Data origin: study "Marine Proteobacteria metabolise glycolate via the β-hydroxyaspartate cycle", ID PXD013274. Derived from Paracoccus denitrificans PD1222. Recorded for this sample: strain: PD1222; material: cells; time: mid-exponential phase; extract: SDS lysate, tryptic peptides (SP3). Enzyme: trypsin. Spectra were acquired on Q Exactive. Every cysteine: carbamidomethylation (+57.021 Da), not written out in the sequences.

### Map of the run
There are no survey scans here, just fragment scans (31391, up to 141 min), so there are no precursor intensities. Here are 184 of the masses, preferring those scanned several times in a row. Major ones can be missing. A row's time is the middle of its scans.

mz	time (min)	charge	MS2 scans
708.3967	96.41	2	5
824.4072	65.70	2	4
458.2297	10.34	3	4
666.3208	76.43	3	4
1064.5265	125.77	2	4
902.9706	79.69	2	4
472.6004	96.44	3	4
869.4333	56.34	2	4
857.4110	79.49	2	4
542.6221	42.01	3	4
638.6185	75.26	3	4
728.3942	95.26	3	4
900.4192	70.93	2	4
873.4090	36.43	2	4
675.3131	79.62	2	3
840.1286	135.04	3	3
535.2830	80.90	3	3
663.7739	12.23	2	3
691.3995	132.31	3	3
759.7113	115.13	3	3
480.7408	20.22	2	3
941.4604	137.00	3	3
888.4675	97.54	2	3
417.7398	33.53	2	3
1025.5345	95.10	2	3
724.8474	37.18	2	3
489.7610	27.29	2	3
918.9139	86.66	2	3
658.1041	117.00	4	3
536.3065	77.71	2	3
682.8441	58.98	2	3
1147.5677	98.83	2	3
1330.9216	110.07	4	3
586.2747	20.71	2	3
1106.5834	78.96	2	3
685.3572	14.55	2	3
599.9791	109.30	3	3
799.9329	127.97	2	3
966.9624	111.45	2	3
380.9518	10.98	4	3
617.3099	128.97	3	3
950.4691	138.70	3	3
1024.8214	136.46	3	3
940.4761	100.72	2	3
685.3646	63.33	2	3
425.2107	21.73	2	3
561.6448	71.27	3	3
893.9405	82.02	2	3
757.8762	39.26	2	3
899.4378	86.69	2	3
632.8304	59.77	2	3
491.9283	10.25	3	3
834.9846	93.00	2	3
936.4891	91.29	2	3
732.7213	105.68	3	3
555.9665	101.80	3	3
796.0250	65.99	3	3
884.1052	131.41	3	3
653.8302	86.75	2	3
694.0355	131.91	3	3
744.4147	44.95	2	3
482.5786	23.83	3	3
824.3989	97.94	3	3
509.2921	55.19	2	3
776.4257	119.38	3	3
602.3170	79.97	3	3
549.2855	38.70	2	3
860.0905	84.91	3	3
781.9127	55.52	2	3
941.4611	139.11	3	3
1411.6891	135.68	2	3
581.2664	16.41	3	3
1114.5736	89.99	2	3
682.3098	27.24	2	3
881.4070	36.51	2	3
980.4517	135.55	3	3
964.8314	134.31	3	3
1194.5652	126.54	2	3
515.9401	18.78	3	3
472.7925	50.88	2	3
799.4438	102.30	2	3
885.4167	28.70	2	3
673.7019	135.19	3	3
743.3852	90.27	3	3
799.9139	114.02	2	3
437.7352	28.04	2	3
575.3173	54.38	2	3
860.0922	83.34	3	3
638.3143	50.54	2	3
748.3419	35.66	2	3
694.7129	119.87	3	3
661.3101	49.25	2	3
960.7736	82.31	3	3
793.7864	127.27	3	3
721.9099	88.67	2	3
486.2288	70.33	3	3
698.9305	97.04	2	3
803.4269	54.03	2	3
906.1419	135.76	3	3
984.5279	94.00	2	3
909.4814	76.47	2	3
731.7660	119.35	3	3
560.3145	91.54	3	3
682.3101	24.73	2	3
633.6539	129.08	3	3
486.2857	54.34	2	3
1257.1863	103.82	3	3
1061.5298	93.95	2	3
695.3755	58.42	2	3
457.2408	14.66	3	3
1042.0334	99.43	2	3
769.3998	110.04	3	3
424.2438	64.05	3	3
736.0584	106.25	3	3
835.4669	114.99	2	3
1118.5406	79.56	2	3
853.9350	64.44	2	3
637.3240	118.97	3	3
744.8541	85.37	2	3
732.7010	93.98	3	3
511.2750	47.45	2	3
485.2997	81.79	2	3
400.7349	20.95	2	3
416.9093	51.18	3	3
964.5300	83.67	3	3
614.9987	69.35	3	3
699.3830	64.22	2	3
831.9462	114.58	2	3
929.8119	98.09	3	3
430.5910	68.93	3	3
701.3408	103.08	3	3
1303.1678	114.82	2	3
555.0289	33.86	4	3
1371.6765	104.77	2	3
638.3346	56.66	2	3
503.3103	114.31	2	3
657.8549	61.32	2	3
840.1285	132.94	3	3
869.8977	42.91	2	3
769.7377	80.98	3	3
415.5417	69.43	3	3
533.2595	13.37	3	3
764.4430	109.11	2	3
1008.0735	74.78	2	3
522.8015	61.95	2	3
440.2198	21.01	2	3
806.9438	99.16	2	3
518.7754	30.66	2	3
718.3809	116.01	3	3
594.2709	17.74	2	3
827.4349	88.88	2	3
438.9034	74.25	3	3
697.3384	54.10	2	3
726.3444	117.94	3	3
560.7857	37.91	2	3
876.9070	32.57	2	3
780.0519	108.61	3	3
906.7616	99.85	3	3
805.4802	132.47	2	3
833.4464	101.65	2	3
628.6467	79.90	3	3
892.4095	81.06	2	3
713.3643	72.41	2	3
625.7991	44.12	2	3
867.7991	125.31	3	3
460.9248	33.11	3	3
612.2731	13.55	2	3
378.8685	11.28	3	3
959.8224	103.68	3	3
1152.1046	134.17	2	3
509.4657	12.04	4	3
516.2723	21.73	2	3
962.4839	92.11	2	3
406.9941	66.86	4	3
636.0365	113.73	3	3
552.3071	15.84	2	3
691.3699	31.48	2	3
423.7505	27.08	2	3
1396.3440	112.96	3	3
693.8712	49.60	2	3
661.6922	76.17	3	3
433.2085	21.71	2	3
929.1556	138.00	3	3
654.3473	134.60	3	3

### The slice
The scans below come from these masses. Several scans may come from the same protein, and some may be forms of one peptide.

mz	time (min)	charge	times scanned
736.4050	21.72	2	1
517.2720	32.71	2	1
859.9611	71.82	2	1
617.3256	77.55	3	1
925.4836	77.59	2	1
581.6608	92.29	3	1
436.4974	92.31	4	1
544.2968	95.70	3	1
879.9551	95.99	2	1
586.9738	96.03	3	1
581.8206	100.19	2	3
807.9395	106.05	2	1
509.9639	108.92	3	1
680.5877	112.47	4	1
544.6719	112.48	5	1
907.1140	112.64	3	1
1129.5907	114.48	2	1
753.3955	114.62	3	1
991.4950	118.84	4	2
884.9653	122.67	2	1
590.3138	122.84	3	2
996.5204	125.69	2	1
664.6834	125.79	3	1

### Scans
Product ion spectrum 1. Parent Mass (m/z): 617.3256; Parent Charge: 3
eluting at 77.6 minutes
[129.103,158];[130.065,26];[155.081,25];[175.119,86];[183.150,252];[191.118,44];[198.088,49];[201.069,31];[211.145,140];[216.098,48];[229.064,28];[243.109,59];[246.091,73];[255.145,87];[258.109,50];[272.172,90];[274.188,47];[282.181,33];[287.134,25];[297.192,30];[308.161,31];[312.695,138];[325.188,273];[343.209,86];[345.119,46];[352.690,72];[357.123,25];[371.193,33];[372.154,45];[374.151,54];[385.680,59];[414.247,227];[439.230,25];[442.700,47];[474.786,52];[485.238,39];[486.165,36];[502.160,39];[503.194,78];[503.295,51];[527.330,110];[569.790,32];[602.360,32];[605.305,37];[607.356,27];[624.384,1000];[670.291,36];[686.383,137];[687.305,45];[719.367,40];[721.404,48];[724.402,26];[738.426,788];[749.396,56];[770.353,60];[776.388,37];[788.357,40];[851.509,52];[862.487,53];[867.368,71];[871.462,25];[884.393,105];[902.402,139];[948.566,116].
Peak annotations:
- 175.12: y1
- 272.17: y2
- 343.21: y3
- 414.25: y4
- 527.33: y5
- 624.38: y6
- 312.70: y6^2
- 738.43: y7
- 851.51: y8
- 948.57: y9
- 474.79: y9^2
- 246.09: b2
- 374.15: b3
- 503.19: b4
- 788.36: b7
- 902.40: b8
- 255.15: y2-17
- 607.36: y6-17
- 721.40: y7-17
- 229.06: b2-17
- 357.12: b3-17
- 486.17: b4-17
- 670.29: b6-17
- 770.35: b7-18
- 884.39: b8-18
- 183.15: internal PL-28
- 198.09: internal TN-18
- 211.15: internal PL
- 216.10: internal TN
- 243.11: internal NQ
- 258.11: internal QE
- 282.18: internal PLA
- 287.13: internal ATN
- 325.19: internal NPL
- 371.19: internal QEL
- 372.15: internal NQE
- 439.23: internal NPLN
- 485.24: internal NQEL
Putative IDs:
- MNQELATNPLNPLAAPR (firm)
Source protein: DNA-directed RNA polymerase subunit beta' (rpoC, A1B017)

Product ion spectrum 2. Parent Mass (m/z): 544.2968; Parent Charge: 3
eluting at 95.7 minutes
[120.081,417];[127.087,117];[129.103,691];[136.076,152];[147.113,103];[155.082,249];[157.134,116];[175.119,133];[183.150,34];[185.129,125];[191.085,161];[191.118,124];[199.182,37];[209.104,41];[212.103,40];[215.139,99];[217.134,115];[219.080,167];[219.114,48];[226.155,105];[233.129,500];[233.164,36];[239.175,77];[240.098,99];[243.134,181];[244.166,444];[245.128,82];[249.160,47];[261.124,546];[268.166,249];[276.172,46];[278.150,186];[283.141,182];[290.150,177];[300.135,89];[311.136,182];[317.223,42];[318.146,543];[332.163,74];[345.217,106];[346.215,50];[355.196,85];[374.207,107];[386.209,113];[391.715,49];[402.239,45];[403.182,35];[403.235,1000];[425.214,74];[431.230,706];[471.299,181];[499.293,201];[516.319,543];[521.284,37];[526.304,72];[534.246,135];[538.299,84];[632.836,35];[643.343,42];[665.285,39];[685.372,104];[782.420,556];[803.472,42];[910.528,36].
Peak annotations:
- 175.12: y1
- 425.21: y3
- 538.30: y4
- 685.37: y5
- 782.42: y6
- 391.72: y6^2
- 910.53: y7
- 219.08: b2
- 332.16: b3
- 245.13: y2-17
- 155.08: b2-64
- 268.17: b3-64
- 191.09: a2
- 120.08: imm. F
- 136.08: imm. Y
Putative IDs:
- M[Oxidation]ALELFKPFIYSR (good)
Source protein: DNA-directed RNA polymerase subunit beta' (rpoC, A1B017)

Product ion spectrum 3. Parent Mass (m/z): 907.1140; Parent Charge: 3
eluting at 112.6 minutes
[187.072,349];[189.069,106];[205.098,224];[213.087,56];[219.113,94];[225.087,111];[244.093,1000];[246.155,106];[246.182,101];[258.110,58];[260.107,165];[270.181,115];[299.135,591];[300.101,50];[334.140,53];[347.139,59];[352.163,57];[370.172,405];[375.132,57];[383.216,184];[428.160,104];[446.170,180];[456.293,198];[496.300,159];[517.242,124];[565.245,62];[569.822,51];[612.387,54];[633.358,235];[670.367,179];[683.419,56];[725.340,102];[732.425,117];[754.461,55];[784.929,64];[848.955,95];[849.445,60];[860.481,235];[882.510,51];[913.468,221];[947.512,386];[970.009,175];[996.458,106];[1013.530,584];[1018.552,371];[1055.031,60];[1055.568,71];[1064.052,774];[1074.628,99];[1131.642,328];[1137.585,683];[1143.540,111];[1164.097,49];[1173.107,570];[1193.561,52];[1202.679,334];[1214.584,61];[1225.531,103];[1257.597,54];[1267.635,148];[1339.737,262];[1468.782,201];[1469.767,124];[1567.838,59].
Peak annotations:
- 246.16: y2
- 383.22: y3
- 496.30: y4
- 633.36: y5
- 732.43: y6
- 860.48: y8
- 947.51: y9
- 1018.55: y10
- 1131.64: y11
- 1202.68: y12
- 1339.74: y13
- 670.37: y13^2
- 1468.78: y14
- 1567.84: y15
- 848.96: y16^2
- 913.47: y17^2
- 970.01: y18^2
- 1013.53: y19^2
- 1064.05: y20^2
- 1137.59: y21^2
- 1173.11: y22^2
- 187.07: b2
- 244.09: b3
- 375.13: b4
- 446.17: b5
- 1055.03: y20-18^2
- 1164.10: y22-18^2
- 428.16: b5-18
- 347.14: a4
- 189.07: internal GM
- 219.11: internal AF
- 260.11: internal GMA
Putative IDs:
- GEGMAFTSLEEVEHALASGAVHLHAR (firm)
Source protein: DNA-directed RNA polymerase subunit beta' (rpoC, A1B017)

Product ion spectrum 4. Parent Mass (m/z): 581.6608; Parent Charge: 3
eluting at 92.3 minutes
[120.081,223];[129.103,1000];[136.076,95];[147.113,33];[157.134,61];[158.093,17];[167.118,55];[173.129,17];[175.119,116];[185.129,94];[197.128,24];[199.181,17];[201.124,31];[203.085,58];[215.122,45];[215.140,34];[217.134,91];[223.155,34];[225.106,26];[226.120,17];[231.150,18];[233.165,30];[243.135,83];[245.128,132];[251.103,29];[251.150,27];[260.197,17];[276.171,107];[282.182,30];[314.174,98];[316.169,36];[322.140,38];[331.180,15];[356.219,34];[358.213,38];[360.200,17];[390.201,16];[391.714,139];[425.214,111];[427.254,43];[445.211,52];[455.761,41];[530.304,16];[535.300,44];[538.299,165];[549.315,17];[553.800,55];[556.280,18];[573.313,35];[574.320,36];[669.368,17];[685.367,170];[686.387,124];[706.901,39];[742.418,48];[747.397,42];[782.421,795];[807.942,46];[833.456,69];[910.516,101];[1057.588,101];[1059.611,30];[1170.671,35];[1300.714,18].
Against scan 2, the neutral mass is about 112.09 Da heavier. Shared peaks include that scan's y1, y3, y4, y5, y6, y6^2 and y7. Shifted by that mass: that scan's b2 to 331.18 (b3 here).
Peak annotations:
- 175.12: y1
- 425.21: y3
- 538.30: y4
- 685.37: y5
- 782.42: y6
- 391.71: y6^2
- 910.52: y7
- 455.76: y7^2
- 1057.59: y8
- 1170.67: y9
- 706.90: y11^2
- 742.42: y12^2
- 807.94: y13^2
- 331.18: b3
- 573.31: b5
- 686.39: b6
- 833.46: b7
- 158.09: y1-17
- 245.13: y2-17
- 556.28: b5-17
- 669.37: b6-17
- 157.13: internal AL-28
- 185.13: internal AL
- 203.09: internal MA
- 215.14: internal LE-28
- 243.14: internal LE
- 251.10: internal YS
- 276.17: internal FK
- 314.17: internal ALE
- 316.17: internal MAL
- 356.22: internal LEL
- 358.21: internal PFI
- 390.20: internal ELF
- 427.25: internal ALEL
- 445.21: internal MALE
- 120.08: imm. F
- 136.08: imm. Y
Putative IDs:
- KMALELFKPFIYSR (firm)
Source protein: DNA-directed RNA polymerase subunit beta' (rpoC, A1B017)

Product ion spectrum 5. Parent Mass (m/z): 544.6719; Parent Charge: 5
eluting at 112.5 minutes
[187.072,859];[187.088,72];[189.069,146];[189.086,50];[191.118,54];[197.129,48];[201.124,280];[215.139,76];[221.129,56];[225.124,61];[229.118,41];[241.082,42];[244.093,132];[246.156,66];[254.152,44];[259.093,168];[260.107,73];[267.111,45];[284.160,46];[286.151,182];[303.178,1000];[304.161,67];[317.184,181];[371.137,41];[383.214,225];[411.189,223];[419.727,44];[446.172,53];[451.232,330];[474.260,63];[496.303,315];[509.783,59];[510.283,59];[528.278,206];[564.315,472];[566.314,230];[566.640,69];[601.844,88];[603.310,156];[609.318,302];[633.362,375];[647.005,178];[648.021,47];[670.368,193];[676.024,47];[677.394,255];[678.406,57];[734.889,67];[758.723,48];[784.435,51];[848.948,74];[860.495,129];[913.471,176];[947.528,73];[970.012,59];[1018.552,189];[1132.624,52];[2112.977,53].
Same neutral mass as scan 3, at another charge and at about the same time. Recurring here: scan 3's y5, y8, y9, y10, y13^2, y16^2, y17^2 and y18^2.
Peak annotations:
- 246.16: y2
- 383.21: y3
- 496.30: y4
- 633.36: y5
- 317.18: y5^2
- 860.50: y8
- 947.53: y9
- 474.26: y9^2
- 1018.55: y10
- 509.78: y10^2
- 566.31: y11^2
- 601.84: y12^2
- 670.37: y13^2
- 734.89: y14^2
- 784.44: y15^2
- 848.95: y16^2
- 913.47: y17^2
- 609.32: y17^3
- 970.01: y18^2
- 647.01: y18^3
- 676.02: y19^3
- 758.72: y21^3
- 187.07: b2
- 244.09: b3
- 446.17: b5
- 189.07: internal GM
- 189.09: internal TS
- 201.12: internal SL
- 229.12: internal EV
- 241.08: internal EE-18
- 259.09: internal EE
- 260.11: internal GMA
- 267.11: internal EH
- 451.23: internal EHAL
- 510.28: y10^2 M+1
Putative IDs:
- GEGMAFTSLEEVEHALASGAVHLHAR (firm)
Source protein: DNA-directed RNA polymerase subunit beta' (rpoC, A1B017)

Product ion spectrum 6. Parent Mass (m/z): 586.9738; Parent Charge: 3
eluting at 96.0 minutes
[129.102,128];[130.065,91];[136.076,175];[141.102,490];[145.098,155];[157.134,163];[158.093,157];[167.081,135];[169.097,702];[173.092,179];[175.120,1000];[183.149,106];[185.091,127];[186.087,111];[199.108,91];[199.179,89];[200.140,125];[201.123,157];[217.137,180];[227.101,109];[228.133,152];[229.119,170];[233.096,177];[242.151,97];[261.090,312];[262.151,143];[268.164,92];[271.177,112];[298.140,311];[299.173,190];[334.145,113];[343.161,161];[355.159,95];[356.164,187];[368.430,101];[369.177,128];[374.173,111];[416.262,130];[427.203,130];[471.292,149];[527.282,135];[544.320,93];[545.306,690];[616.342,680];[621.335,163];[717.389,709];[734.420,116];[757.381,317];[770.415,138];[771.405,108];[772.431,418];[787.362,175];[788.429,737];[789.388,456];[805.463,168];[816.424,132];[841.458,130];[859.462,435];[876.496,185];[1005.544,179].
Peak annotations:
- 175.12: y1
- 416.26: y3
- 545.31: y4
- 616.34: y5
- 717.39: y6
- 788.43: y7
- 859.46: y8
- 261.09: b2
- 374.17: b3
- 787.36: b7
- 158.09: y1-17
- 271.18: y2-17
- 770.42: y7-18
- 771.41: y7-17
- 841.46: y8-18
- 356.16: b3-18
- 427.20: b4-18
- 233.10: a2
- 145.10: internal AT-28
- 173.09: internal AT
- 186.09: internal AN
- 200.14: internal NI-28
- 201.12: internal ID-28
- 228.13: internal NI
- 229.12: internal ID
- 242.15: internal QL
- 299.17: internal LAN
- 343.16: internal NID
Putative IDs:
- EMLANIDLAATAEQLR (firm)
Source protein: DNA-directed RNA polymerase subunit beta' (rpoC, A1B017)

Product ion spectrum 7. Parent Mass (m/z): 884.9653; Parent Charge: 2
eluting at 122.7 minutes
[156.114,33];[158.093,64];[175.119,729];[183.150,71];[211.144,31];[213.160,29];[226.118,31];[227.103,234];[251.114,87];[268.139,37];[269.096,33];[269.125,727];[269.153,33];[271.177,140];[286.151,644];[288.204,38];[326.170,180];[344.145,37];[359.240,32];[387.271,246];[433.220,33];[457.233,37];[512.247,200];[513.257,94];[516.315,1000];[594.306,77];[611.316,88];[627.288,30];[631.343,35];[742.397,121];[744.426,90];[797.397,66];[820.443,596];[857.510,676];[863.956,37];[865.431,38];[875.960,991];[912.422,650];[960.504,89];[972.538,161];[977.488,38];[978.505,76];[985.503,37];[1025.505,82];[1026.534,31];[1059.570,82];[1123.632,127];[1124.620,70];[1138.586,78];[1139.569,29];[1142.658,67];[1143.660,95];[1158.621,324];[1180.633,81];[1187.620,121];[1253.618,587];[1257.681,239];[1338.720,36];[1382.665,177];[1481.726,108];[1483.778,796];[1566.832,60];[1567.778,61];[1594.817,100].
Peak annotations:
- 175.12: y1
- 288.20: y2
- 387.27: y3
- 516.32: y4
- 631.34: y5
- 744.43: y6
- 857.51: y7
- 972.54: y8
- 1158.62: y9
- 1257.68: y10
- 1483.78: y12
- 742.40: y12^2
- 820.44: y13^2
- 286.15: b2
- 512.25: b4
- 611.32: b5
- 797.40: b6
- 912.42: b7
- 1025.51: b8
- 513.26: b8^2
- 1138.59: b9
- 1253.62: b10
- 1382.67: b11
- 1481.73: b12
- 1594.82: b13
- 158.09: y1-17
- 271.18: y2-17
- 268.14: b2-18
- 269.13: b2-17
- 875.96: precursor-18^2
- 213.16: internal VI
- 227.10: internal PE
- 326.17: internal PEV
- 344.15: internal DEV
- 457.23: internal DILD
Putative IDs:
- ERPEVWDILDEVIR (firm)
Source protein: DNA-directed RNA polymerase subunit beta' (rpoC, A1B017)

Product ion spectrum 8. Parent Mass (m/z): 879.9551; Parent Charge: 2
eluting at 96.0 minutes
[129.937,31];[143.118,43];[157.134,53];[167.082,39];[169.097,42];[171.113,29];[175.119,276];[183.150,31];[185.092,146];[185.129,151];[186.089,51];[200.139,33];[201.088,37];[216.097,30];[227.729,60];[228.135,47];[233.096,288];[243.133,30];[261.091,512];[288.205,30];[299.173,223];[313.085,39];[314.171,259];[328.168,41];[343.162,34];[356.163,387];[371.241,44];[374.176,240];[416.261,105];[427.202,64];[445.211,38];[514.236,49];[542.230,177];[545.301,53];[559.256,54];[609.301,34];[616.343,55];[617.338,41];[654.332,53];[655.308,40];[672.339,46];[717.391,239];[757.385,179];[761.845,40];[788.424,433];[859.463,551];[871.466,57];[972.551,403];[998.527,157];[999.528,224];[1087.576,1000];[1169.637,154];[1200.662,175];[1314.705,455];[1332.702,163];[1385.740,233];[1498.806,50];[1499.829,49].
The same neutral mass as scan 6, at another charge and at about the same time. Recurring here: scan 6's b3, y1, y3, y4, y5, y6, y7 and y8.
Peak annotations:
- 175.12: y1
- 288.21: y2
- 416.26: y3
- 545.30: y4
- 616.34: y5
- 717.39: y6
- 788.42: y7
- 859.46: y8
- 972.55: y9
- 1087.58: y10
- 1200.66: y11
- 1314.71: y12
- 1385.74: y13
- 261.09: b2
- 374.18: b3
- 445.21: b4
- 559.26: b5
- 672.34: b6
- 356.16: b3-18
- 427.20: b4-18
- 542.23: b5-17
- 654.33: b6-18
- 655.31: b6-17
- 233.10: a2
- 157.13: internal LA-28
- 185.13: internal LA
- 186.09: internal AN
- 200.14: internal NI-28
- 201.09: internal AE
- 228.14: internal NI
- 299.17: internal LAN
- 343.16: internal NID
Putative IDs:
- EMLANIDLAATAEQLR (firm)
Source protein: DNA-directed RNA polymerase subunit beta' (rpoC, A1B017)

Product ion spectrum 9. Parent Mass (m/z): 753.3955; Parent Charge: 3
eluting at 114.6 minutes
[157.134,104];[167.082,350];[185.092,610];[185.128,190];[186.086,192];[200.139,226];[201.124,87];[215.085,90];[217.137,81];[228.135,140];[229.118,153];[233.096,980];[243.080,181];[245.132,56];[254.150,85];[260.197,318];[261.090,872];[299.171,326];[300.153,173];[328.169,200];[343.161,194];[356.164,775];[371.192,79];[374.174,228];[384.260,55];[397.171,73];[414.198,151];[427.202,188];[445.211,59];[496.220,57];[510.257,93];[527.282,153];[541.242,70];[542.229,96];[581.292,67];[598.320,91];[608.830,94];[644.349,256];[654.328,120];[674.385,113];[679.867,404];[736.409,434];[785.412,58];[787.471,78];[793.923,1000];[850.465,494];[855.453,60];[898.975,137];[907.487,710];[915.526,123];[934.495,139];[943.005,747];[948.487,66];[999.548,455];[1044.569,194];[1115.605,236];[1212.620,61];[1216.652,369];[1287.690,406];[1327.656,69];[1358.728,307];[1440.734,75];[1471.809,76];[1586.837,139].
Relative to scan 6, the neutral mass is about 499.27 Da heavier. Recurring here: scan 6's b2 and b3. Moved by the same mass: scan 6's y1 to 674.39 (y5 here), y3 to 915.53 (y7 here), y4 to 1044.57 (y8 here), y5 to 1115.61 (y9 here), y6 to 1216.65 (y10 here).
Peak annotations:
- 260.20: y2
- 674.39: y5
- 787.47: y6
- 915.53: y7
- 1044.57: y8
- 1115.61: y9
- 1216.65: y10
- 608.83: y10^2
- 1287.69: y11
- 644.35: y11^2
- 1358.73: y12
- 679.87: y12^2
- 1471.81: y13
- 736.41: y13^2
- 1586.84: y14
- 793.92: y14^2
- 850.47: y15^2
- 907.49: y16^2
- 943.01: y17^2
- 999.55: y18^2
- 261.09: b2
- 374.17: b3
- 445.21: b4
- 785.41: y14-17^2
- 898.98: y16-17^2
- 934.50: y17-17^2
- 243.08: b2-18
- 356.16: b3-18
- 427.20: b4-18
- 541.24: b5-18
- 542.23: b5-17
- 654.33: b6-18
- 233.10: a2
- 157.13: internal LA-28
- 185.13: internal LA
- 186.09: internal AN
- 200.14: internal NI-28
- 201.12: internal ID-28
- 217.14: internal ML-28
- 228.14: internal NI
- 229.12: internal ID
- 245.13: internal ML
- 299.17: internal LAN
- 300.15: internal DLA
- 343.16: internal NID
- 371.19: internal EQL
- 414.20: internal ANID
Putative IDs:
- EMLANIDLAATAEQLREELK (firm)
Source protein: DNA-directed RNA polymerase subunit beta' (rpoC, A1B017)

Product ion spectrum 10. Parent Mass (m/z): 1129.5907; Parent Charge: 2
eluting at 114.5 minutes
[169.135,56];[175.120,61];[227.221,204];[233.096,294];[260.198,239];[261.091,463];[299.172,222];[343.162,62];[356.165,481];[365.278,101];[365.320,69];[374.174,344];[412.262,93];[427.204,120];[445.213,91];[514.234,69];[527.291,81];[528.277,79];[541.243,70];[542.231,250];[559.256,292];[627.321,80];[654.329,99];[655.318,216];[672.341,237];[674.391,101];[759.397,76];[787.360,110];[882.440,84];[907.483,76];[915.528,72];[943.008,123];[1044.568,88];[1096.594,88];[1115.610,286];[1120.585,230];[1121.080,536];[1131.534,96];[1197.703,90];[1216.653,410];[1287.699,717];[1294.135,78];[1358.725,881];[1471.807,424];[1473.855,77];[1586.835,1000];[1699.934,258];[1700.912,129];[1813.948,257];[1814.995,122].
Same neutral mass as scan 9, in a different charge state and at about the same time. The peaks in common include that scan's y9, y10, y11, y12, y13, y14, y16^2 and y17^2.
Peak annotations:
- 260.20: y2
- 674.39: y5
- 915.53: y7
- 1044.57: y8
- 1115.61: y9
- 1216.65: y10
- 1287.70: y11
- 1358.73: y12
- 1471.81: y13
- 1586.84: y14
- 1699.93: y15
- 1813.95: y16
- 907.48: y16^2
- 943.01: y17^2
- 261.09: b2
- 374.17: b3
- 445.21: b4
- 559.26: b5
- 672.34: b6
- 787.36: b7
- 356.17: b3-18
- 427.20: b4-18
- 541.24: b5-18
- 542.23: b5-17
- 654.33: b6-18
- 655.32: b6-17
- 882.44: b8-18
- 233.10: a2
- 1120.59: precursor-18^2
- 1121.08: precursor-17^2
- 299.17: internal LAN
- 343.16: internal NID
- 527.29: internal EQLR
- 528.28: internal LREE
Putative IDs:
- EMLANIDLAATAEQLREELK (firm)
Source protein: DNA-directed RNA polymerase subunit beta' (rpoC, A1B017)

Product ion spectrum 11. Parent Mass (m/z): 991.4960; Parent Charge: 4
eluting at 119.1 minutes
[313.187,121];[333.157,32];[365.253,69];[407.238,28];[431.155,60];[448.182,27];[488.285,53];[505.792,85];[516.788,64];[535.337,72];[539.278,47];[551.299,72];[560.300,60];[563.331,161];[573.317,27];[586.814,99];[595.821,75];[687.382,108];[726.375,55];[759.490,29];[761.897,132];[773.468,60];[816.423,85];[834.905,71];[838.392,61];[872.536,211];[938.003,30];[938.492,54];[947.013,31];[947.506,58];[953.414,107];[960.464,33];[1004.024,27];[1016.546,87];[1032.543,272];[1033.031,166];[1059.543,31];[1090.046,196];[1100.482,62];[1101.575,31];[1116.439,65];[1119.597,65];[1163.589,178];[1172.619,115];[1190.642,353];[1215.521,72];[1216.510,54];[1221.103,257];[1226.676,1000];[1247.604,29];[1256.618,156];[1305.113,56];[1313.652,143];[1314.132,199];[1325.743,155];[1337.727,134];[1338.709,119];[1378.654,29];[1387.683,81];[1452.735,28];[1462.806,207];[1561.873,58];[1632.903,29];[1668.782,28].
Peak annotations:
- 488.29: y4
- 687.38: y6
- 816.42: y7
- 1016.55: y9
- 1226.68: y11
- 1325.74: y12
- 1462.81: y13
- 1561.87: y14
- 1632.90: y15
- 1004.02: y18^2
- 1032.54: y19^2
- 1090.05: y20^2
- 1163.59: y21^2
- 1221.10: y22^2
- 1256.62: y23^2
- 1313.65: y24^2
- 313.19: b3
- 563.33: b5
- 773.47: b7
- 872.54: b8
- 516.79: b9^2
- 1119.60: b10
- 560.30: b10^2
- 1190.64: b11
- 595.82: b11^2
- 1337.73: b12
- 726.38: b13^2
- 761.90: b14^2
- 938.00: y17-17^2
- 1247.60: y23-18^2
- 1305.11: y24-17^2
- 1378.65: y25-17^2
- 1101.58: b10-18
- 551.30: b10-18^2
- 1172.62: b11-18
- 586.81: b11-18^2
- 535.34: a5
- 333.16: internal AFN
- 407.24: internal AVHV
- 448.18: internal FNAD
Putative IDs:
- AIQLHPLVCSAFNADFDGDQMAVHVPLSLEAQLEAR (firm)
Source protein: DNA-directed RNA polymerase subunit beta' (rpoC, A1B017)

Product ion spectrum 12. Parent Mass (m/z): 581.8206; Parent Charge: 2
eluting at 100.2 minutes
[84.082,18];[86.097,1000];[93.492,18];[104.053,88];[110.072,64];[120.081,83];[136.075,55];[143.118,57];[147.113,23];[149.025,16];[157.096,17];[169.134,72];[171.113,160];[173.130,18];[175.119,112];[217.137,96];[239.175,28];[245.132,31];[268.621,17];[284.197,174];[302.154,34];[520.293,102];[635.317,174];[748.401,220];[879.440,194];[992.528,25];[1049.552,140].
Peak annotations:
- 175.12: y1
- 520.29: y4
- 635.32: y5
- 748.40: y6
- 879.44: y7
- 992.53: y8
- 1049.55: y9
- 171.11: b2
- 284.20: b3
- 143.12: a2
- 217.14: internal LM-28
- 245.13: internal LM
- 302.15: internal GLM
- 86.10: imm. L/I
- 104.05: imm. M
Putative IDs:
- IGLMLDMTLR (firm)
Source protein: DNA-directed RNA polymerase subunit beta' (rpoC, A1B017)

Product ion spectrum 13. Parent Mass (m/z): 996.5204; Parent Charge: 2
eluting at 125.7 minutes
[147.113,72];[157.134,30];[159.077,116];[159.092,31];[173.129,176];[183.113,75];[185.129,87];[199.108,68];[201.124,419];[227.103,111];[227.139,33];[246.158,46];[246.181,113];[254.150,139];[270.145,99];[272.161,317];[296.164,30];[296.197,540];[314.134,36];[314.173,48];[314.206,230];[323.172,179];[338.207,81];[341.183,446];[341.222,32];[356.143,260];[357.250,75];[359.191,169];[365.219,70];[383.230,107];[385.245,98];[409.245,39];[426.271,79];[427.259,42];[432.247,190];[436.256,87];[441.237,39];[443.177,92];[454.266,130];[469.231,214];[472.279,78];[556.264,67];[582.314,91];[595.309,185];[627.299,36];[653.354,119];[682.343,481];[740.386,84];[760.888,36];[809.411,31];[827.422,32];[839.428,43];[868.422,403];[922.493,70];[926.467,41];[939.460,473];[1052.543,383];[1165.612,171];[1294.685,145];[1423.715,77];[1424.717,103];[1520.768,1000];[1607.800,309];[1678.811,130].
Peak annotations:
- 147.11: y1
- 246.18: y2
- 432.25: y4
- 595.31: y5
- 682.34: y6
- 868.42: y7
- 939.46: y8
- 1052.54: y9
- 1294.69: y11
- 1423.72: y12
- 1520.77: y13
- 760.89: y13^2
- 1607.80: y14
- 201.12: b2
- 314.21: b3
- 385.25: b4
- 472.28: b5
- 827.42: b8
- 183.11: b2-18
- 296.20: b3-18
- 454.27: b5-18
- 809.41: b8-18
- 922.49: b9-18
- 173.13: a2
- 357.25: a4
- 157.13: internal LA-28
- 159.08: internal AS
- 185.13: internal LA
- 199.11: internal PE-28
- 227.10: internal PE
- 254.15: internal SLA-18
- 272.16: internal SLA
- 314.13: internal SPE
- 356.14: internal PEE
- 359.19: internal SLAS
- 427.26: internal EILA
- 443.18: internal SPEE
- 469.23: internal PEEI
- 582.31: internal PEEIL
- 653.35: internal PEEILA
- 159.09: imm. W
- 1424.72: y12 M+1
Putative IDs:
- ISLASPEEILAWSYGEVK (firm)
Source protein: DNA-directed RNA polymerase subunit beta' (rpoC, A1B017)

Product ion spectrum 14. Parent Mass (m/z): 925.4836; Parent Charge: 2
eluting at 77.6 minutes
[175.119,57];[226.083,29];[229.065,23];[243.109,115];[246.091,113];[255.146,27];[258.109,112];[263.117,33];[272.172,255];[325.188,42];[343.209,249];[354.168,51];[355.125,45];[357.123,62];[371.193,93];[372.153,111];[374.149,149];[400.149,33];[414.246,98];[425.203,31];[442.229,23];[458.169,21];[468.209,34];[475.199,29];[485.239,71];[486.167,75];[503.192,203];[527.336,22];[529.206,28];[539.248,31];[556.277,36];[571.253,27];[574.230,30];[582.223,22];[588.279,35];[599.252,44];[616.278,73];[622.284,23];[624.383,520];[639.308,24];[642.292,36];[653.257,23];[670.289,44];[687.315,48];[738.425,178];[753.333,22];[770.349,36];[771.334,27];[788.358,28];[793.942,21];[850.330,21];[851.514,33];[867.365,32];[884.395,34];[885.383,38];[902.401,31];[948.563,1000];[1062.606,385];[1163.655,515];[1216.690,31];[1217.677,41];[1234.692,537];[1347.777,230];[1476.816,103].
Same neutral mass as scan 1, in a different charge state and at about the same time. Shared peaks include scan 1's y2, y3, y4, y5, y6, y7, y8 and y9.
Peak annotations:
- 175.12: y1
- 272.17: y2
- 343.21: y3
- 414.25: y4
- 527.34: y5
- 624.38: y6
- 738.43: y7
- 851.51: y8
- 948.56: y9
- 1062.61: y10
- 1163.66: y11
- 1234.69: y12
- 1347.78: y13
- 1476.82: y14
- 246.09: b2
- 374.15: b3
- 503.19: b4
- 616.28: b5
- 687.32: b6
- 788.36: b7
- 902.40: b8
- 255.15: y2-17
- 1216.69: y12-18
- 793.94: y15-18^2
- 229.07: b2-17
- 357.12: b3-17
- 486.17: b4-17
- 599.25: b5-17
- 670.29: b6-17
- 770.35: b7-18
- 771.33: b7-17
- 884.40: b8-18
- 885.38: b8-17
- 475.20: a4
- 588.28: a5
- 243.11: internal NQ
- 258.11: internal QE
- 325.19: internal NPL
- 371.19: internal QEL
- 372.15: internal NQE
- 442.23: internal QELA
- 485.24: internal NQEL
Putative IDs:
- MNQELATNPLNPLAAPR (firm)
Source protein: DNA-directed RNA polymerase subunit beta' (rpoC, A1B017)

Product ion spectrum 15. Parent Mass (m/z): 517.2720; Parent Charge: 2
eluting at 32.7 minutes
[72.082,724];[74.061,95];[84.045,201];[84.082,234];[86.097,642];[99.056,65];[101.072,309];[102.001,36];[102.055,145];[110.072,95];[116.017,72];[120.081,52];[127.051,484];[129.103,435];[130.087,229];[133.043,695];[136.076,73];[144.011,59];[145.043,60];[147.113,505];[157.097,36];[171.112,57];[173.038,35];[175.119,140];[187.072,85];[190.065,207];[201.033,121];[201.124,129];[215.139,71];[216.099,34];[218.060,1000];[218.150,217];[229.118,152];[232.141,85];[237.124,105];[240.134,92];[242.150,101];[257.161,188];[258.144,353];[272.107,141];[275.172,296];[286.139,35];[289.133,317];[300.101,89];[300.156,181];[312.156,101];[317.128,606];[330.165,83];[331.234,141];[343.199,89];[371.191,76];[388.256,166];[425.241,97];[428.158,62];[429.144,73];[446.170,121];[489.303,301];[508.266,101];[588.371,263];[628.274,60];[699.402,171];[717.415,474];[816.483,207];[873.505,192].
Peak annotations:
- 147.11: y1
- 275.17: y2
- 388.26: y3
- 489.30: y4
- 588.37: y5
- 717.42: y6
- 816.48: y7
- 873.51: y8
- 218.06: b2
- 317.13: b3
- 446.17: b4
- 129.10: y1-18
- 130.09: y1-17
- 257.16: y2-18
- 258.14: y2-17
- 699.40: y6-18
- 428.16: b4-18
- 628.27: b6-18
- 133.04: a1
- 190.07: a2
- 289.13: a3
- 508.27: precursor-18^2
- 157.10: internal GV
- 201.12: internal VT
- 215.14: internal TL
- 229.12: internal VE
- 242.15: internal LQ
- 286.14: internal GVE
- 312.16: internal EVT-18
- 330.17: internal EVT
- 343.20: internal TLQ
- 72.08: imm. V
- 74.06: imm. T
- 84.05: imm. E-18
- 84.08: imm. K-17
- 86.10: imm. L/I
- 101.07: imm. Q
- 102.06: imm. E
Putative IDs:
- CGVEVTLQK (firm)
Source protein: DNA-directed RNA polymerase subunit beta' (rpoC, A1B017)

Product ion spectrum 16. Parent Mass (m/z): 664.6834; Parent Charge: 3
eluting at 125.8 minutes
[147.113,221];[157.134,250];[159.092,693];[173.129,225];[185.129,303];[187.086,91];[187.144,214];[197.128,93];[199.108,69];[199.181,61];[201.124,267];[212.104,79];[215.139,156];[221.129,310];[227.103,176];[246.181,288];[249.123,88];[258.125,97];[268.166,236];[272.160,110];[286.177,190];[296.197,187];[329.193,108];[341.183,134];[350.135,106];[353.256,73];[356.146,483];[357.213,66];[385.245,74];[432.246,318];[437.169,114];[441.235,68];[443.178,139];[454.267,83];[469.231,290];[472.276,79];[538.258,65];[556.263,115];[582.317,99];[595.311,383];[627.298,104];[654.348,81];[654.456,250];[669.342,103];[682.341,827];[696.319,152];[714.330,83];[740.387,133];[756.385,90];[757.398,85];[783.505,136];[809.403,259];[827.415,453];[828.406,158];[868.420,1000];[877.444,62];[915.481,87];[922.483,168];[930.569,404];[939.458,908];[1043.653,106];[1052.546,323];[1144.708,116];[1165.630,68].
Same neutral mass as scan 13, in a different charge state and at about the same time. The peaks in common include scan 13's y1, y2, y4, y5, y6, y7, y8 and y9.
Peak annotations:
- 147.11: y1
- 246.18: y2
- 432.25: y4
- 595.31: y5
- 682.34: y6
- 868.42: y7
- 939.46: y8
- 1052.55: y9
- 1165.63: y10
- 201.12: b2
- 385.25: b4
- 472.28: b5
- 827.42: b8
- 357.21: y3-18
- 296.20: b3-18
- 454.27: b5-18
- 809.40: b8-18
- 922.48: b9-18
- 173.13: a2
- 199.11: internal PE-28
- 227.10: internal PE
- 258.13: internal AW
- 272.16: internal SLA
- 350.14: internal YGE
- 356.15: internal PEE
- 437.17: internal SYGE
- 443.18: internal SPEE
- 469.23: internal PEEI
- 582.32: internal PEEIL
- 159.09: imm. W
Putative IDs:
- ISLASPEEILAWSYGEVK (firm)
Source protein: DNA-directed RNA polymerase subunit beta' (rpoC, A1B017)
Apparently also in the isolation window: IATLFEPLLALK [z=2] - b2 185.13, b3 286.18, y6 654.46, y8 930.57, y9 1043.65

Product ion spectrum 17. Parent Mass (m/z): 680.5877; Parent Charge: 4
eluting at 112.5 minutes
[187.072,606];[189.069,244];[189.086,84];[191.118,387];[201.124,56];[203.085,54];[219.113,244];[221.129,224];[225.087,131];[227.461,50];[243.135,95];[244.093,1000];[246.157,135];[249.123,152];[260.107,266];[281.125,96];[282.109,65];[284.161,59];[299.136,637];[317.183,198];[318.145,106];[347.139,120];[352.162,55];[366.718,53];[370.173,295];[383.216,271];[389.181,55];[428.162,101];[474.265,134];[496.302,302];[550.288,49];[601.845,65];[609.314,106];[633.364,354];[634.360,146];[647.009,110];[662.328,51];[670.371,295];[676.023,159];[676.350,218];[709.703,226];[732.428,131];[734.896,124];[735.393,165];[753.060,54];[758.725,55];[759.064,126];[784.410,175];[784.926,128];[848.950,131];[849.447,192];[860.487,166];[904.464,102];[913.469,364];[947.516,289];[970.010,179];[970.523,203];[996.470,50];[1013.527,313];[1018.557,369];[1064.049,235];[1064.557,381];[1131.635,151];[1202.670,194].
The same neutral mass as scan 5, at another charge and at about the same time. Recurring here: scan 5's y14^2, y16^2, y17^2, y17^3, y18^2, y18^3, y19^3 and y21^3.
Peak annotations:
- 246.16: y2
- 383.22: y3
- 496.30: y4
- 633.36: y5
- 317.18: y5^2
- 732.43: y6
- 366.72: y6^2
- 860.49: y8
- 947.52: y9
- 474.27: y9^2
- 1018.56: y10
- 1131.64: y11
- 1202.67: y12
- 601.85: y12^2
- 670.37: y13^2
- 734.90: y14^2
- 848.95: y16^2
- 913.47: y17^2
- 609.31: y17^3
- 970.01: y18^2
- 647.01: y18^3
- 1013.53: y19^2
- 676.02: y19^3
- 1064.05: y20^2
- 709.70: y20^3
- 758.73: y21^3
- 187.07: b2
- 244.09: b3
- 904.46: y17-18^2
- 428.16: b5-18
- 189.07: internal GM
- 189.09: internal TS
- 191.12: internal AF-28
- 201.12: internal SL
- 203.09: internal MA
- 219.11: internal AF
- 221.13: internal FT-28
- 243.14: internal LE
- 249.12: internal FT
- 260.11: internal GMA
- 735.39: y14^2 M+1
- 759.06: y21^3 M+1
- 849.45: y16^2 M+1
- 1064.56: y20^2 M+1
Putative IDs:
- GEGMAFTSLEEVEHALASGAVHLHAR (firm)
Source protein: DNA-directed RNA polymerase subunit beta' (rpoC, A1B017)

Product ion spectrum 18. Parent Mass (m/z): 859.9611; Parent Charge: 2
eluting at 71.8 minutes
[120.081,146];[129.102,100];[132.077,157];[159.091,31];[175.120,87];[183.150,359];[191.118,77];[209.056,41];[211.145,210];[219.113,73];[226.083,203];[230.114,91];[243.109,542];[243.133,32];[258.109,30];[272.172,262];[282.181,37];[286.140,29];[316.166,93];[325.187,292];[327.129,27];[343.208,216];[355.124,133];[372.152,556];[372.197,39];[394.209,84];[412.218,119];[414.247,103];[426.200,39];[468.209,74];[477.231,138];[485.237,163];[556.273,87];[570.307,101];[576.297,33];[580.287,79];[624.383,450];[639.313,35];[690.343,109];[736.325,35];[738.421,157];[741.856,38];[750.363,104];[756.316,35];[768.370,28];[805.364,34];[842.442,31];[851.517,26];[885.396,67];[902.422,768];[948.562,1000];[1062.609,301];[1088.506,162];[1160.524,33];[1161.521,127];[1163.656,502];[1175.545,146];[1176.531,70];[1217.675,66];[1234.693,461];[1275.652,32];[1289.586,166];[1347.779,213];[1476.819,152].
Relative to scan 14, the neutral mass is about 131.05 Da lighter. Recurring here: that scan's y7, y8, y9, y10, y11, y12, y13 and y14. Moved by the same mass: that scan's b3 to 243.11 (b2 here), b4 to 372.15 (b3 here), b5 to 485.24 (b4 here), b6 to 556.27 (b5 here).
Peak annotations:
- 175.12: y1
- 272.17: y2
- 343.21: y3
- 414.25: y4
- 624.38: y6
- 738.42: y7
- 851.52: y8
- 948.56: y9
- 1062.61: y10
- 1163.66: y11
- 1234.69: y12
- 1347.78: y13
- 1476.82: y14
- 243.11: b2
- 372.15: b3
- 485.24: b4
- 556.27: b5
- 1217.68: y12-17
- 226.08: b2-17
- 355.12: b3-17
- 468.21: b4-17
- 639.31: b6-18
- 183.15: internal PL-28
- 211.15: internal PL
- 230.11: internal QE-28
- 243.13: internal EL
- 258.11: internal QE
- 282.18: internal PLA
- 325.19: internal NPL
Putative IDs:
- NQELATNPLNPLAAPR (firm)
Source protein: DNA-directed RNA polymerase subunit beta' (rpoC, A1B017)

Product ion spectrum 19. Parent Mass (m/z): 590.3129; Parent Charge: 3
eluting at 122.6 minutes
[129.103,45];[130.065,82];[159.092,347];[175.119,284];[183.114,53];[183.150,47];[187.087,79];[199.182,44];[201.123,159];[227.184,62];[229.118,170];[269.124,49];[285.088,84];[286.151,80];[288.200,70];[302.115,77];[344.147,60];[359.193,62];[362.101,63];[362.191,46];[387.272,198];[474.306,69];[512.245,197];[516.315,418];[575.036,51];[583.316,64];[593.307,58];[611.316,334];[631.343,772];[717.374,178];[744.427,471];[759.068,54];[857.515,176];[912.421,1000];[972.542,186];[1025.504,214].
Same neutral mass as scan 7, in a different charge state and at about the same time. The peaks in common include that scan's y1, y2, y3, y4, y5, y6, y7 and y8.
Peak annotations:
- 175.12: y1
- 288.20: y2
- 387.27: y3
- 516.32: y4
- 631.34: y5
- 744.43: y6
- 857.52: y7
- 972.54: y8
- 286.15: b2
- 512.25: b4
- 611.32: b5
- 912.42: b7
- 1025.50: b8
- 269.12: b2-17
- 593.31: b5-18
- 201.12: internal EV-28
- 229.12: internal EV
- 302.12: internal WD
- 344.15: internal DEV
- 159.09: imm. W
Putative IDs:
- ERPEVWDILDEVIR (firm)
Source protein: DNA-directed RNA polymerase subunit beta' (rpoC, A1B017)

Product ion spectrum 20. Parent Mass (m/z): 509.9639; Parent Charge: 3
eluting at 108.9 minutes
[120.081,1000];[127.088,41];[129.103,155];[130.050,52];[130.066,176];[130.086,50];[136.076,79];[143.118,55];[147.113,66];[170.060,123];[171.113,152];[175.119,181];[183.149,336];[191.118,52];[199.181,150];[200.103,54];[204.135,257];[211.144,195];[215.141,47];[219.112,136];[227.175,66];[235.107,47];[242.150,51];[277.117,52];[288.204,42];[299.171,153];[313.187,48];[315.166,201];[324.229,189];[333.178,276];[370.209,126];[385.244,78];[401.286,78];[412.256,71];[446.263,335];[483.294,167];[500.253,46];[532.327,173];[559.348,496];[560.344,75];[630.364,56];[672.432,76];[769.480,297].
Peak annotations:
- 147.11: y1
- 204.14: y2
- 333.18: y3
- 446.26: y4
- 559.35: y5
- 672.43: y6
- 769.48: y7
- 385.24: y7^2
- 171.11: b2
- 412.26: b4
- 483.29: b5
- 630.36: b6
- 129.10: y1-18
- 130.09: y1-17
- 315.17: y3-18
- 143.12: a2
- 183.15: internal PI-28
- 191.12: internal AF-28
- 199.18: internal IL-28
- 200.10: internal QA
- 211.14: internal PI
- 219.11: internal AF
- 227.18: internal IL
- 242.15: internal IQ
- 277.12: internal FE
- 299.17: internal GIQ
- 313.19: internal IQA
- 324.23: internal PIL
- 370.21: internal GIQA
- 120.08: imm. F
Putative IDs:
- LGIQAFEPILIEGK (firm)
Source protein: DNA-directed RNA polymerase subunit beta' (rpoC, A1B017)

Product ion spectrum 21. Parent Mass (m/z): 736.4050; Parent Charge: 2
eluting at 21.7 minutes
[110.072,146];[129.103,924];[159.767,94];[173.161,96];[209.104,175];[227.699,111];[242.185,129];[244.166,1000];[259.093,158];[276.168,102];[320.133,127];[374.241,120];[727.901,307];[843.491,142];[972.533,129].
Peak annotations:
- 244.17: y2
- 843.49: y8
- 972.53: y9
- 259.09: b2
- 129.10: y1-18
- 727.90: precursor-17^2
- 242.19: internal LK
Putative IDs:
- EELKEATGELKPK (good)
Source protein: DNA-directed RNA polymerase subunit beta' (rpoC, A1B017)

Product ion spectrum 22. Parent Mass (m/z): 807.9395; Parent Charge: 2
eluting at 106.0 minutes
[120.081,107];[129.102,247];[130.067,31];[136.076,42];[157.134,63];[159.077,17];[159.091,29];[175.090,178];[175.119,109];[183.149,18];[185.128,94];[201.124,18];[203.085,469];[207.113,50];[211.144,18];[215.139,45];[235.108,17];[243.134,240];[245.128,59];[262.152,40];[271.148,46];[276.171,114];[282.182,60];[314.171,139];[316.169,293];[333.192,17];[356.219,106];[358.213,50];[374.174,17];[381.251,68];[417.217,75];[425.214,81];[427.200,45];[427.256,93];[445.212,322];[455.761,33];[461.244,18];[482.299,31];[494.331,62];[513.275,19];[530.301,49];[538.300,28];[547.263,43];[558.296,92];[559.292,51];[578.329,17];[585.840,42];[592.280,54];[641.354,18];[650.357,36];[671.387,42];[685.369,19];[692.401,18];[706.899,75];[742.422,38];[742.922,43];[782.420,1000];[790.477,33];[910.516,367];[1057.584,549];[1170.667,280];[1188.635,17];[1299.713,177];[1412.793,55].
Relative to scan 2, this peptide measures about 16.00 Da lighter. Recurring here: that scan's y1, y3, y4, y5, y6 and y7.
Peak annotations:
- 175.12: y1
- 262.15: y2
- 425.21: y3
- 538.30: y4
- 685.37: y5
- 782.42: y6
- 910.52: y7
- 455.76: y7^2
- 1057.58: y8
- 1170.67: y9
- 585.84: y9^2
- 1299.71: y10
- 650.36: y10^2
- 1412.79: y11
- 706.90: y11^2
- 742.42: y12^2
- 203.09: b2
- 316.17: b3
- 445.21: b4
- 558.30: b5
- 641.35: y10-18^2
- 427.20: b4-18
- 175.09: a2
- 417.22: a4
- 530.30: a5
- 157.13: internal AL-28
- 185.13: internal AL
- 215.14: internal LE-28
- 243.13: internal LE
- 245.13: internal PF
- 276.17: internal FK
- 314.17: internal ALE
- 356.22: internal LEL
- 358.21: internal PFI
- 427.26: internal ALEL
- 120.08: imm. F
- 136.08: imm. Y
- 742.92: y12^2 M+1
Putative IDs:
- MALELFKPFIYSR (firm)
Source protein: DNA-directed RNA polymerase subunit beta' (rpoC, A1B017)

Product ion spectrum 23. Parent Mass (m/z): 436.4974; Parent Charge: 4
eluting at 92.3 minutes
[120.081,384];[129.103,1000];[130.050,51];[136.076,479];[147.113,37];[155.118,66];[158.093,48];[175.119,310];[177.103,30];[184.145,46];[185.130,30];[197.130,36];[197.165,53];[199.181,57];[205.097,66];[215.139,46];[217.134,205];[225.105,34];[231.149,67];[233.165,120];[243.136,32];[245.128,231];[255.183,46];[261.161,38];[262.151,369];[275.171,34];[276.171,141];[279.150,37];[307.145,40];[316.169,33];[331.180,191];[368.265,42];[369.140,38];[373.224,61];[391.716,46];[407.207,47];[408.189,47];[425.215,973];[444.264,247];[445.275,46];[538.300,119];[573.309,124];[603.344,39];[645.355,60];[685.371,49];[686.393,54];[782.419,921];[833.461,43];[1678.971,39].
The same neutral mass as scan 4, at another charge and at about the same time. Recurring here: scan 4's b6, b7, y1, y3, y4, y5, y6 and y6^2.
Peak annotations:
- 175.12: y1
- 262.15: y2
- 425.22: y3
- 538.30: y4
- 685.37: y5
- 782.42: y6
- 391.72: y6^2
- 331.18: b3
- 444.26: b4
- 573.31: b5
- 686.39: b6
- 833.46: b7
- 603.34: b10^2
- 158.09: y1-17
- 245.13: y2-17
- 407.21: y3-18
- 408.19: y3-17
- 185.13: internal AL
- 215.14: internal LE-28
- 233.17: internal LF-28
- 243.14: internal LE
- 261.16: internal LF
- 276.17: internal FK
- 316.17: internal MAL
- 373.22: internal FKP
- 120.08: imm. F
- 136.08: imm. Y
Putative IDs:
- KMALELFKPFIYSR (firm)
Source protein: DNA-directed RNA polymerase subunit beta' (rpoC, A1B017)

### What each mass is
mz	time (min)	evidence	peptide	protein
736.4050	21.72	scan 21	EELKEATGELKPK	rpoC
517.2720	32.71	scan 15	CGVEVTLQK	rpoC
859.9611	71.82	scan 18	NQELATNPLNPLAAPR	rpoC
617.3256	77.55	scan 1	MNQELATNPLNPLAAPR	rpoC
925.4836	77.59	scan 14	MNQELATNPLNPLAAPR	rpoC
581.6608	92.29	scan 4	KMALELFKPFIYSR	rpoC
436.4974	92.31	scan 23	KMALELFKPFIYSR	rpoC
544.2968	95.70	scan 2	M[Oxidation]ALELFKPFIYSR	rpoC
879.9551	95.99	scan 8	EMLANIDLAATAEQLR	rpoC
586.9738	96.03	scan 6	EMLANIDLAATAEQLR	rpoC
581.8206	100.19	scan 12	IGLMLDMTLR	rpoC
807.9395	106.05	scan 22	MALELFKPFIYSR	rpoC
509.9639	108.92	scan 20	LGIQAFEPILIEGK	rpoC
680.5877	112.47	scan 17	GEGMAFTSLEEVEHALASGAVHLHAR	rpoC
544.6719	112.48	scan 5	GEGMAFTSLEEVEHALASGAVHLHAR	rpoC
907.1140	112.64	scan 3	GEGMAFTSLEEVEHALASGAVHLHAR	rpoC
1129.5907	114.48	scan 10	EMLANIDLAATAEQLREELK	rpoC
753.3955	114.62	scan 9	EMLANIDLAATAEQLREELK	rpoC
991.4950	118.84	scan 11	AIQLHPLVCSAFNADFDGDQMAVHVPLSLEAQLEAR	rpoC
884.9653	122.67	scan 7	ERPEVWDILDEVIR	rpoC
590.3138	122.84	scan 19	ERPEVWDILDEVIR	rpoC
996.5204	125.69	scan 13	ISLASPEEILAWSYGEVK	rpoC
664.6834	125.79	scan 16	ISLASPEEILAWSYGEVK	rpoC

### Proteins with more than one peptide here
- Scans 1, 2, 3, 4, 5, 6, 7, 8, 9, 10, 11, 12, 13, 14, 15, 16, 17, 18, 19, 20, 21, 22 and 23: 14 peptides of DNA-directed RNA polymerase subunit beta' (rpoC, A1B017). These scans cover residues 1-17, 24-41, 90-98, 126-135, 190-218, 374-387, 407-420, 435-484 and 525-550 of its 1402 residues.